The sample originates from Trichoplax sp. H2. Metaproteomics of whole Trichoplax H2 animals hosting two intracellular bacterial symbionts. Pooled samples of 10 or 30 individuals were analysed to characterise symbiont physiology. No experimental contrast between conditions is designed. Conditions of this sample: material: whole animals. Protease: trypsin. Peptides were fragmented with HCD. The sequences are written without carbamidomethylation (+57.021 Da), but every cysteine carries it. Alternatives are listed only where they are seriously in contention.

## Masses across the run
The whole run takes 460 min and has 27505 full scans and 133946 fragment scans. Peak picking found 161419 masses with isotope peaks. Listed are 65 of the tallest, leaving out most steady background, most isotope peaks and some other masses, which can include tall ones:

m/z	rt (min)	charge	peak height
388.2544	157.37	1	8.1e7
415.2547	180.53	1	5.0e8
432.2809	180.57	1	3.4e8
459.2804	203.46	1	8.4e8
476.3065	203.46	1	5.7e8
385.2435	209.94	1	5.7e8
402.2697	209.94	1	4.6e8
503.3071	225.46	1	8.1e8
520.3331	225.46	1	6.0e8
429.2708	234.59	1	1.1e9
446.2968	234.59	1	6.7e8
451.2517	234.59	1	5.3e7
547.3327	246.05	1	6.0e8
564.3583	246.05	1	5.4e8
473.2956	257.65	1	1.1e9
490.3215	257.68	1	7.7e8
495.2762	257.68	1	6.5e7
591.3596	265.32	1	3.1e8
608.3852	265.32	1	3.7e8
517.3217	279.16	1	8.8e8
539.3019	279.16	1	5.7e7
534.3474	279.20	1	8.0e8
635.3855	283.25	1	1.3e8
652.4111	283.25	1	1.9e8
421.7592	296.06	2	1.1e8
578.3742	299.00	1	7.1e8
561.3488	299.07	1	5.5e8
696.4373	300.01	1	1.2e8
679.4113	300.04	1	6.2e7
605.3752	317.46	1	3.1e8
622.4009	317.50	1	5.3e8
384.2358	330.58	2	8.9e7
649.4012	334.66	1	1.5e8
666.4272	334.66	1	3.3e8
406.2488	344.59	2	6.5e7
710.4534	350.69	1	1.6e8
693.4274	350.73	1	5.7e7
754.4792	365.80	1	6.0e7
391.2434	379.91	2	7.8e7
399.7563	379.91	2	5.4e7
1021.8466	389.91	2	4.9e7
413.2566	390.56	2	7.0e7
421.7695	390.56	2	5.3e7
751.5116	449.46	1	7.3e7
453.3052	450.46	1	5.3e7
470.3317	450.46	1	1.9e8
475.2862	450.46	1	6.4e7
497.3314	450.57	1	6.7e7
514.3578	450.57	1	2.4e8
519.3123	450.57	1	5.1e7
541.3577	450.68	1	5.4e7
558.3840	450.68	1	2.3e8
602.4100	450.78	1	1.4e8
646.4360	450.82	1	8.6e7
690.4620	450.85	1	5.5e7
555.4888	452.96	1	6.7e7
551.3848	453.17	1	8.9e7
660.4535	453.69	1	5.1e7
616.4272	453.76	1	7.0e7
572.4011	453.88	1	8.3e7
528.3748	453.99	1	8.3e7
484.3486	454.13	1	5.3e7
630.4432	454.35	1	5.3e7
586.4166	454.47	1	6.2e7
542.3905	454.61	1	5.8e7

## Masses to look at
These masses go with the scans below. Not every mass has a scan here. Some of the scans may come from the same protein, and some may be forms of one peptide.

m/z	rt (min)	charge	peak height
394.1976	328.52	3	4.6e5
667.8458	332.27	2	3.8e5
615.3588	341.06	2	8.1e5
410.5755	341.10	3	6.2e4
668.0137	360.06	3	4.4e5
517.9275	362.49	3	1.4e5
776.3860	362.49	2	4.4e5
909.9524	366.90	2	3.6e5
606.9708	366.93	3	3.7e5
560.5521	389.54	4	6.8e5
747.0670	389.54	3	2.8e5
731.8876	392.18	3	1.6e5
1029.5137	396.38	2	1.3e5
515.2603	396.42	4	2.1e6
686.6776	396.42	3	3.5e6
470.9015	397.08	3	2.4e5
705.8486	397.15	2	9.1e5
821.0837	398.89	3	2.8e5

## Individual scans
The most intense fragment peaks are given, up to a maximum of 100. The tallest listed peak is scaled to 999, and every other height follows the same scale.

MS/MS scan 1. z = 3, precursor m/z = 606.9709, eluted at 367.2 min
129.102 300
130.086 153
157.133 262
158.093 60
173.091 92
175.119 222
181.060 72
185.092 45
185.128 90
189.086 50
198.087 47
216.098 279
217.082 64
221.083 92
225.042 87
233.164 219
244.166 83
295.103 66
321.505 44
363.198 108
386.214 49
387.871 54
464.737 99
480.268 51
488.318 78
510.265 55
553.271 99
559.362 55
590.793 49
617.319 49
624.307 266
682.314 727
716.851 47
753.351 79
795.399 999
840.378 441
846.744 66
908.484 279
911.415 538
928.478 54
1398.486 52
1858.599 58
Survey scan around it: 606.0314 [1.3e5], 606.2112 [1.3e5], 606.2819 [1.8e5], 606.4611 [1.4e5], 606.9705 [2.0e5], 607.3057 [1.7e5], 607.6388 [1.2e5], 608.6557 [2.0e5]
Proposed sequence: [-17.0265]-QRGDLELIASENFTSR
Confidence in the match: firm
Competing matches: none
Matched peaks: int IA-CO at 157.133; y1-NH3 at 158.093; y1 at 175.119; int IA at 185.128; int TS at 189.086; int SE at 217.082; y3 at 363.198; y4 at 510.265; b5 at 553.271; y5 at 624.307; b6 at 682.314; y6 at 753.351; b7 at 795.399; y7 at 840.378; b8 at 908.484; y8 at 911.415

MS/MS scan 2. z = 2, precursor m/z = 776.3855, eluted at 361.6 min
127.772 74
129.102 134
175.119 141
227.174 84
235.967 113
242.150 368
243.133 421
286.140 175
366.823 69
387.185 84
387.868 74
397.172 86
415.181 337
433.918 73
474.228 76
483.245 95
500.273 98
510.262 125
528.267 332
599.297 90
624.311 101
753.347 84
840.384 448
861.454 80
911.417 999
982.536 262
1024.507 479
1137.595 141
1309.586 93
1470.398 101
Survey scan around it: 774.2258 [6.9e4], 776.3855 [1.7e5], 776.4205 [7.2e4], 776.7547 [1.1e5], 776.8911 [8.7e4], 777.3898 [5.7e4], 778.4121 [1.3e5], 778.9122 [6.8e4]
Compared with scan 1, the neutral mass is about 267.13 Da lighter. The peaks in common include that scan's y1, y4, y5, y6, y7 and y8. Shifted by that mass: scan 1's b5 to 286.140 (b3 here), b6 to 415.181 (b4 here), b7 to 528.267 (b5 here).
Proposed sequence: GDLELIASENFTSR
Confidence in the match: firm
Competing matches: none
Matched peaks: y1 at 175.119; int LI at 227.174; int LE at 243.133; b3 at 286.140; a4 at 387.185; b4-H2O at 397.172; b4 at 415.181; a5 at 500.273; y4 at 510.262; b5 at 528.267; y5 at 624.311; y6 at 753.347; y7 at 840.384; y8 at 911.417; y9 at 1024.507; y10 at 1137.595

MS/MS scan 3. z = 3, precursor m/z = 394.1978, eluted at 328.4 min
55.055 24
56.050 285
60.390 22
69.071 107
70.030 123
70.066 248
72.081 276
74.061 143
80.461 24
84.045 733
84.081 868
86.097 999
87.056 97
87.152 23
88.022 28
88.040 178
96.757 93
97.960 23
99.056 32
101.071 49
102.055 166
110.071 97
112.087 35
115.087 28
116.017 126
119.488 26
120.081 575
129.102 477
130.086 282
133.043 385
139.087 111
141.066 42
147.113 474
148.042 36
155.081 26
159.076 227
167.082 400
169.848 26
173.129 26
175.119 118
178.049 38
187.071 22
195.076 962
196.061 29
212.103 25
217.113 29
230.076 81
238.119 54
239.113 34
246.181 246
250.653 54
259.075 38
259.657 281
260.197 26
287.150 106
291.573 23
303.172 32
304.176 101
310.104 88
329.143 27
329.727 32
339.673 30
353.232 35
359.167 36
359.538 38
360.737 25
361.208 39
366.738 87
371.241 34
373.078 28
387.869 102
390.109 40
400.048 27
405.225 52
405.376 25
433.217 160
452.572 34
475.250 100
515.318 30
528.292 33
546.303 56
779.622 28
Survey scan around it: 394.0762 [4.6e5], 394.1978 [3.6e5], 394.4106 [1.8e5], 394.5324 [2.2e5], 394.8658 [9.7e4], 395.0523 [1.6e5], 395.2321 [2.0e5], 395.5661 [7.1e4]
Proposed sequence: FREICNDVK
Confidence in the match: firm
Competing matches: none
Matched peaks: immonium V at 72.081; y1++ at 74.061; immonium E-H2O at 84.045; immonium K-NH3 at 84.081; immonium L/I at 86.097; immonium N at 87.056; immonium D at 88.040; immonium E at 102.055; immonium R-NH3 at 112.087; immonium F at 120.081; y1-H2O at 129.102; y1-NH3 at 130.086; immonium C(cam) at 133.043; y1 at 147.113; b3++ at 217.113; y2 at 246.181; b2-NH3 at 287.150; b2 at 304.176; int NDV at 329.143; y3 at 361.208; int CND at 390.109; a3 at 405.225; b3 at 433.217; y4 at 475.250; b4-H2O at 528.292; b4 at 546.303

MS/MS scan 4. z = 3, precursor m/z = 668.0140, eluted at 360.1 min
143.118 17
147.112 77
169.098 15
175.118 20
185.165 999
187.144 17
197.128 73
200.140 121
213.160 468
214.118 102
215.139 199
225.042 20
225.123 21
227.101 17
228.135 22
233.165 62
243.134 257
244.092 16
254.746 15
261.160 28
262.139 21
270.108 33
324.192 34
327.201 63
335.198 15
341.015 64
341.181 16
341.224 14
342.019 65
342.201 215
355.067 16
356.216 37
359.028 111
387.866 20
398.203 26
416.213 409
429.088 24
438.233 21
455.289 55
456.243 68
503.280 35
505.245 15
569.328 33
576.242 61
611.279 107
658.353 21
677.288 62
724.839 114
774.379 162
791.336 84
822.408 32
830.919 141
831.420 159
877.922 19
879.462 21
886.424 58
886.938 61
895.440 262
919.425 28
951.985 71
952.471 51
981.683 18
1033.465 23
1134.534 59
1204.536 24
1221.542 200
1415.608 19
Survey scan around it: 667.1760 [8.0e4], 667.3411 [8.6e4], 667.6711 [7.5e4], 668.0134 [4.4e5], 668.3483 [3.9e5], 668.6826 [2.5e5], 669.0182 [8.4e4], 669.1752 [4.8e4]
Proposed sequence: VLELVNISTNKNTCPGDK
Confidence in the match: firm
Competing matches: none
Matched peaks: y1 at 147.112; a2 at 185.165; int NI-CO at 200.140; b2 at 213.160; int VN at 214.118; int LE-CO at 215.139; int LE-H2O at 225.123; int NI at 228.135; int LE at 243.134; y2 at 262.139; int PGD at 270.108; b3-H2O at 324.192; int LVN at 327.201; b3 at 342.201; int LEL at 356.216; y4-H2O at 398.203; y4 at 416.213; b4 at 455.289; int ELVN at 456.243; y5 at 576.242; y11++ at 611.279; y6 at 677.288; y13++ at 724.839; y14++ at 774.379; y7 at 791.336; y15-NH3++ at 822.408; y15++ at 830.919; y15++ 13C at 831.420; y16-H2O++ at 886.424; y16-NH3++ at 886.938; y16++ at 895.440; y8 at 919.425; y17++ at 951.985; y9 at 1033.465; y10 at 1134.534; y11-NH3 at 1204.536; y11 at 1221.542

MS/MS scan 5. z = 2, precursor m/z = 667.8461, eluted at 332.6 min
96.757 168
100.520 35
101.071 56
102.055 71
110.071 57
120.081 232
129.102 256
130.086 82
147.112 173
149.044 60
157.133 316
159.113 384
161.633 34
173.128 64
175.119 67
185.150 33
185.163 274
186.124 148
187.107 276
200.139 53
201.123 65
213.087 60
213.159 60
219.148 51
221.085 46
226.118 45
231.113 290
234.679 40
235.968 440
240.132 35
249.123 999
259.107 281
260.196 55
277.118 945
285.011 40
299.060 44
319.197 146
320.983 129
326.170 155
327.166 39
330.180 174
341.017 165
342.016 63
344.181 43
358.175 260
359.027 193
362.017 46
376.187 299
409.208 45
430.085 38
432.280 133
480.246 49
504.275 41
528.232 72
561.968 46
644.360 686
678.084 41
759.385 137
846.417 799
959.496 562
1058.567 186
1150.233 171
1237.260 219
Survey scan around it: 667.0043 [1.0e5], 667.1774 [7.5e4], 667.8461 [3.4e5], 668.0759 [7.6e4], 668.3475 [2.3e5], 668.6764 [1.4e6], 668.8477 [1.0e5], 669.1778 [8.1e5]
Proposed sequence: EFVISDPDITAK
Confidence in the match: firm
Competing matches: none
Matched peaks: a1 at 102.055; immonium F at 120.081; y1-H2O at 129.102; y1-NH3 at 130.086; y1 at 147.112; int VI-CO at 185.163; y2-H2O at 200.139; y2-NH3 at 201.123; int DP at 213.087; int VI at 213.159; a2 at 249.123; b2-H2O at 259.107; b2 at 277.118; y3 at 319.197; int PDI at 326.170; b3-H2O at 358.175; b3 at 376.187; y4 at 432.280; y6 at 644.360; y7 at 759.385; y8 at 846.417; y9 at 959.496; y10 at 1058.567

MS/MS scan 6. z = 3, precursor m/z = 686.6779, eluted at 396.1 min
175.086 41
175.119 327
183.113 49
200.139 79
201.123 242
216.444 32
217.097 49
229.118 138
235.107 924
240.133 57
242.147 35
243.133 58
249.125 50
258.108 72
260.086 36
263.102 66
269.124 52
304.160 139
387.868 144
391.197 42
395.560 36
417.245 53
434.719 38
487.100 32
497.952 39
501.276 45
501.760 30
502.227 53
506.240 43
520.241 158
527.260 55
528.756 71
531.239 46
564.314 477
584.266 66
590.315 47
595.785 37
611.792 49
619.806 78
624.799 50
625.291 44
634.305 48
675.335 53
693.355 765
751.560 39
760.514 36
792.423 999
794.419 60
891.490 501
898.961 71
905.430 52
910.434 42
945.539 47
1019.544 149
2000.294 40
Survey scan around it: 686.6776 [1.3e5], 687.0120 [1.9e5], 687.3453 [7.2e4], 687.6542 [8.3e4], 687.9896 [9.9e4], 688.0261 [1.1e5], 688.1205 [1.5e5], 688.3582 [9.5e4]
Proposed sequence: DFKEKDFEQVVEFIER
Confidence in the match: firm
Competing matches: none
Matched peaks: y1 at 175.119; int VE-CO at 201.123; int VE at 229.118; a2 at 235.107; int IE at 243.133; int EQ at 258.108; b2 at 263.102; y2 at 304.160; b3 at 391.197; y3 at 417.245; y8-H2O++ at 501.276; y8-NH3++ at 501.760; b4-H2O at 502.227; b4 at 520.241; y4 at 564.314; b9++ at 584.266; b10-H2O++ at 624.799; b10-NH3++ at 625.291; y5 at 693.355; y6 at 792.423; y7 at 891.490; b7 at 910.434; y8 at 1019.544

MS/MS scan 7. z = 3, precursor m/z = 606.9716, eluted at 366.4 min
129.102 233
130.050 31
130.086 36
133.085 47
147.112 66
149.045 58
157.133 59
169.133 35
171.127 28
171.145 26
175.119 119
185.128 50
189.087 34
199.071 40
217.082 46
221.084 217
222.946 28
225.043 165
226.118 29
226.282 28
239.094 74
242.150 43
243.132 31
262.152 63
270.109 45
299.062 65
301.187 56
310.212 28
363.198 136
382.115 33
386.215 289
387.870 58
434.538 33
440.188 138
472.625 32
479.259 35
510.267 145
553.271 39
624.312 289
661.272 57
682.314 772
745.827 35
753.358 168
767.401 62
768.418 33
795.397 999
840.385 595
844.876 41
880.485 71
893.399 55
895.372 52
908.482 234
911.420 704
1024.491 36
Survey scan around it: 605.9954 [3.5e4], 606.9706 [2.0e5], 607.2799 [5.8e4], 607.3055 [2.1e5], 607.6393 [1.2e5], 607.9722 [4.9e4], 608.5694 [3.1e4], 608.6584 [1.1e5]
The same precursor as scan 1. Shared peaks include scan 1's b8, y1, y3, y4, y5, y6, y7 and y8.
Proposed sequence: [-17.0265]-QRGDLELIASENFTSR
Confidence in the match: firm
Competing matches: none
Matched peaks: int IA-CO at 157.133; y1 at 175.119; int IA at 185.128; int TS at 189.087; int SE-H2O at 199.071; int SE at 217.082; int LE at 243.132; y2 at 262.152; y3 at 363.198; b4 at 440.188; y4 at 510.267; b5 at 553.271; y5 at 624.312; b6 at 682.314; y6 at 753.358; a7 at 767.401; b7 at 795.397; y7 at 840.385; a8 at 880.485; b8 at 908.482; y8 at 911.420

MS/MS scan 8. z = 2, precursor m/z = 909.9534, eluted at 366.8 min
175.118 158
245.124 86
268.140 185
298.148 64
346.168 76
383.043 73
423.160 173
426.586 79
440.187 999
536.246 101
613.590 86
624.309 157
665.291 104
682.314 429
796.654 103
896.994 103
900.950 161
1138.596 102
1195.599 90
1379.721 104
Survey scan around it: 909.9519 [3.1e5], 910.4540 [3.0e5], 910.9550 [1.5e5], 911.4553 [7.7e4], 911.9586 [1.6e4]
Same neutral mass as scan 7, in a different charge state and at about the same time. The peaks in common include that scan's b4, b6, y1 and y5.
Proposed sequence: [-17.0265]-QRGDLELIASENFTSR
Confidence in the match: good
Competing matches: none
Matched peaks: y1 at 175.118; y2-NH3 at 245.124; b2 at 268.140; y3-NH3 at 346.168; b4-NH3 at 423.160; b4 at 440.187; b5-NH3 at 536.246; y5 at 624.309; b6-NH3 at 665.291; b6 at 682.314; parent-H2O++ at 900.950; b11 at 1195.599; y12 at 1379.721

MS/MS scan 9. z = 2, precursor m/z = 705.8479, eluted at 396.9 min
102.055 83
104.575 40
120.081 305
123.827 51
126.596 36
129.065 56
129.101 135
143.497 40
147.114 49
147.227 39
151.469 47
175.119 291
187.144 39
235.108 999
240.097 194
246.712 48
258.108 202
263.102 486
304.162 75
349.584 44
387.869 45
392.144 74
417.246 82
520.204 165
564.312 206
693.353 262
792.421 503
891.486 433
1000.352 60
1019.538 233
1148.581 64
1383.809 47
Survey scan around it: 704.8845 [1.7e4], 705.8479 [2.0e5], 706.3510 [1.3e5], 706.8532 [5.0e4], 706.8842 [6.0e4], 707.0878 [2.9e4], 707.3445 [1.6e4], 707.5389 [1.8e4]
Relative to scan 6, the neutral mass is about 647.33 Da lighter. The peaks in common include scan 6's y1, y2, y3, y4, y5, y6, y7 and y8.
Proposed sequence: DFEQVVEFIER
Confidence in the match: firm
Competing matches: none
Matched peaks: immonium E at 102.055; immonium F at 120.081; y1 at 175.119; a2 at 235.108; int EQ-H2O at 240.097; int EQ at 258.108; b2 at 263.102; y2 at 304.162; b3 at 392.144; y3 at 417.246; b4 at 520.204; y4 at 564.312; y5 at 693.353; y6 at 792.421; y7 at 891.486; y8 at 1019.538; y9 at 1148.581

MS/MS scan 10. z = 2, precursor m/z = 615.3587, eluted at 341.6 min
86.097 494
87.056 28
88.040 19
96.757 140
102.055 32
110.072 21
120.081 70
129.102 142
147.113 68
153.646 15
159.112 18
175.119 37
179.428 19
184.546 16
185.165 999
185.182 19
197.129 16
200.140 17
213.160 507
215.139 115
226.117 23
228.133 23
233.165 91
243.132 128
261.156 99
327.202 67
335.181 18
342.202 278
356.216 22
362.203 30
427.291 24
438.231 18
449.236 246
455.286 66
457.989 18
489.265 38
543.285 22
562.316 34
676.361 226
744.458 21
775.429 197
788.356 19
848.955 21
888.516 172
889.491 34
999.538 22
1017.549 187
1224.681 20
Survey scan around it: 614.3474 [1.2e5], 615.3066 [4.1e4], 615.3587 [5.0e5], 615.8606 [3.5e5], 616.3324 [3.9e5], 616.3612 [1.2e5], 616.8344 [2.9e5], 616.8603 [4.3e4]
Compared with scan 4, this peptide measures about 772.32 Da lighter. Shared peaks include scan 4's b2, b3, b4 and y1. Shifted by that mass: scan 4's y9 to 261.156 (y2 here), y11 to 449.236 (y4 here).
Proposed sequence: VLELVNISTNK
Confidence in the match: firm
Competing matches: none
Matched peaks: immonium L/I at 86.097; immonium N at 87.056; immonium E at 102.055; y1-H2O at 129.102; y1 at 147.113; a2 at 185.165; int NI-CO at 200.140; b2 at 213.160; int LE-CO at 215.139; int NI at 228.133; int LE at 243.132; y2 at 261.156; int LVN at 327.202; b3 at 342.202; int LEL at 356.216; y3 at 362.203; a4 at 427.291; y4 at 449.236; b4 at 455.286; y5 at 562.316; y6 at 676.361; y7 at 775.429; y8 at 888.516; y9-H2O at 999.538; y9 at 1017.549

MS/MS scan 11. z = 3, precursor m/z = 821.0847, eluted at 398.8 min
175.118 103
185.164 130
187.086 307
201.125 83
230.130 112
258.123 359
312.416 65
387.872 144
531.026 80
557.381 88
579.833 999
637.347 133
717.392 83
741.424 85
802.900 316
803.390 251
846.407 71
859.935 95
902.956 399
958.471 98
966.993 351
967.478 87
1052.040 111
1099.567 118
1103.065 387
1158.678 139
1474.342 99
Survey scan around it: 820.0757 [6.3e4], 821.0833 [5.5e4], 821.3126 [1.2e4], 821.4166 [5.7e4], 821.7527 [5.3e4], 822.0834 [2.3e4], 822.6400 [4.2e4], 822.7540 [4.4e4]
Proposed sequence: AWTGLQSISEDDPELFDIIRR
Confidence in the match: good
Competing matches: none
Matched peaks: y1 at 175.118; int SI at 201.125; a2 at 230.130; b2 at 258.123; y4 at 557.381; y9++ at 579.833; y10++ at 637.347; y13++ at 802.900; y15++ at 902.956; y16-NH3++ at 958.471; y16++ at 966.993; y18++ at 1052.040; y9 at 1158.678

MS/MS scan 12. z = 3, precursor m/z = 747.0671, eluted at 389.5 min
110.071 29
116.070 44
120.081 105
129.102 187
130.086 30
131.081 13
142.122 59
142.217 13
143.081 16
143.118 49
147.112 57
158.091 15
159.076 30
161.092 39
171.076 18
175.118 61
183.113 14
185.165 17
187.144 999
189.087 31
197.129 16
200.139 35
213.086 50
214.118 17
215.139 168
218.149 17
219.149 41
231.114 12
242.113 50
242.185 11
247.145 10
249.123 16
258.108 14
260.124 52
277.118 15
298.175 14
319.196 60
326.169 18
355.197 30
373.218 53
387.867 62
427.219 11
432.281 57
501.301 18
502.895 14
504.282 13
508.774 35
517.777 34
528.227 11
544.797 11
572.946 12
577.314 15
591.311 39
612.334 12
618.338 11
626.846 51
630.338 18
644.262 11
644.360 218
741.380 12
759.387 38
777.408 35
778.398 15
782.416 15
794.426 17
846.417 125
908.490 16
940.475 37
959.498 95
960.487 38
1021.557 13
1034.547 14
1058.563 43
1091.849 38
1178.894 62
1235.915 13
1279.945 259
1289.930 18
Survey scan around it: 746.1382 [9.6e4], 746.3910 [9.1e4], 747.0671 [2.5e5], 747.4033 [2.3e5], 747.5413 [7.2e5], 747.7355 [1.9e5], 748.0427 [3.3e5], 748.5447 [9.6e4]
Relative to scan 5, the neutral mass is about 904.50 Da heavier. Shared peaks include that scan's y1, y3, y4, y6, y7, y8, y9 and y10.
Proposed sequence: TGTLKEFKEFVISDPDITAK
Confidence in the match: firm
Competing matches: none
Matched peaks: immonium F at 120.081; y1-H2O at 129.102; y1-NH3 at 130.086; a2 at 131.081; y1 at 147.112; b2 at 159.076; y2-H2O at 200.139; y2 at 218.149; b3-H2O at 242.113; b3 at 260.124; y3 at 319.196; int PDI at 326.169; b4-H2O at 355.197; int PDIT at 427.219; y4 at 432.281; b5 at 501.301; int KEFV at 504.282; b9-H2O++ at 508.774; b9++ at 517.777; b10++ at 591.311; b6-H2O at 612.334; b6 at 630.338; y6 at 644.360; parent-NH3+++ at 741.380; y7 at 759.387; b7 at 777.408; y8 at 846.417; y9 at 959.498; b9 at 1034.547; y10 at 1058.563

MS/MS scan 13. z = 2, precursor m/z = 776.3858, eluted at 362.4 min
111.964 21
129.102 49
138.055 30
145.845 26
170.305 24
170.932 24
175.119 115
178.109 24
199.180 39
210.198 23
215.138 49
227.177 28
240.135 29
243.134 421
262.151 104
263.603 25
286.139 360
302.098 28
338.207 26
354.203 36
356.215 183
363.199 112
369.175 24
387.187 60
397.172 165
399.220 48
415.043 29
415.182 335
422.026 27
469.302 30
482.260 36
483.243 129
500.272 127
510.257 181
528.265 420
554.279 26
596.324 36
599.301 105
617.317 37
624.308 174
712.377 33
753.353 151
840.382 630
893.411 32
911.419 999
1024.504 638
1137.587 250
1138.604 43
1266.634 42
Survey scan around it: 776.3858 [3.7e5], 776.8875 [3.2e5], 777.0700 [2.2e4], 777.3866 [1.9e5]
Same precursor as scan 2. Recurring here: scan 2's b5, y1, y5, y6, y7, y8, y9 and y10.
Proposed sequence: GDLELIASENFTSR
Confidence in the match: firm
Competing matches: none
Matched peaks: y1 at 175.119; int LI-CO at 199.180; int LE-CO at 215.138; int LI at 227.177; int LE at 243.134; y2 at 262.151; b3 at 286.139; int LEL-H2O at 338.207; int LEL at 356.215; y3 at 363.199; a4 at 387.187; b4-H2O at 397.172; b4 at 415.182; int LELI at 469.302; a5 at 500.272; b5 at 528.265; y5 at 624.308; y6 at 753.353; y7 at 840.382; y8-H2O at 893.411; y8 at 911.419; y9 at 1024.504; y10 at 1137.587; y11 at 1266.634

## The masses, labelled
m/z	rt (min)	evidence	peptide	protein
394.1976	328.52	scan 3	FREICNDVK	glycine hydroxymethyltransferase (B3RMF1)
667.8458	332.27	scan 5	EFVISDPDITAK	glycine hydroxymethyltransferase (B3RMF1)
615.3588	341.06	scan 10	VLELVNISTNK	glycine hydroxymethyltransferase (B3RMF1)
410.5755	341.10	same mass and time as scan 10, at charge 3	VLELVNISTNK	glycine hydroxymethyltransferase (B3RMF1)
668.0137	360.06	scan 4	VLELVNISTNKNTCPGDK	glycine hydroxymethyltransferase (B3RMF1)
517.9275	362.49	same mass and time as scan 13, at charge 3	GDLELIASENFTSR	glycine hydroxymethyltransferase (B3RMF1)
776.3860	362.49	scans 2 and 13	GDLELIASENFTSR	glycine hydroxymethyltransferase (B3RMF1)
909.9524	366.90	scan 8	[-17.0265]-QRGDLELIASENFTSR	glycine hydroxymethyltransferase (B3RMF1)
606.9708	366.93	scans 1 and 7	[-17.0265]-QRGDLELIASENFTSR	glycine hydroxymethyltransferase (B3RMF1)
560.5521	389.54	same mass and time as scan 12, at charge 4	TGTLKEFKEFVISDPDITAK	glycine hydroxymethyltransferase (B3RMF1)
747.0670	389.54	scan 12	TGTLKEFKEFVISDPDITAK	glycine hydroxymethyltransferase (B3RMF1)
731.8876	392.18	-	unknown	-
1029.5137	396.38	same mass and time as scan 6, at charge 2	DFKEKDFEQVVEFIER	glycine hydroxymethyltransferase (B3RMF1)
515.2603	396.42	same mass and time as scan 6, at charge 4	DFKEKDFEQVVEFIER	glycine hydroxymethyltransferase (B3RMF1)
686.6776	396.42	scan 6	DFKEKDFEQVVEFIER	glycine hydroxymethyltransferase (B3RMF1)
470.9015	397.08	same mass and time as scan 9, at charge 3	DFEQVVEFIER	glycine hydroxymethyltransferase (B3RMF1)
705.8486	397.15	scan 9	DFEQVVEFIER	glycine hydroxymethyltransferase (B3RMF1)
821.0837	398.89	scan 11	AWTGLQSISEDDPELFDIIRR	glycine hydroxymethyltransferase (B3RMF1)

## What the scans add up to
- Scans 1, 2, 3, 4, 5, 6, 7, 8, 9, 10, 11, 12 and 13: 10 peptides of glycine hydroxymethyltransferase (TRIADDRAFT_53932, B3RMF1, Trichoplax adhaerens). These scans cover residues 32-52, 57-72, 293-301, 428-445, 464-479 and 491-510 of its 532 residues.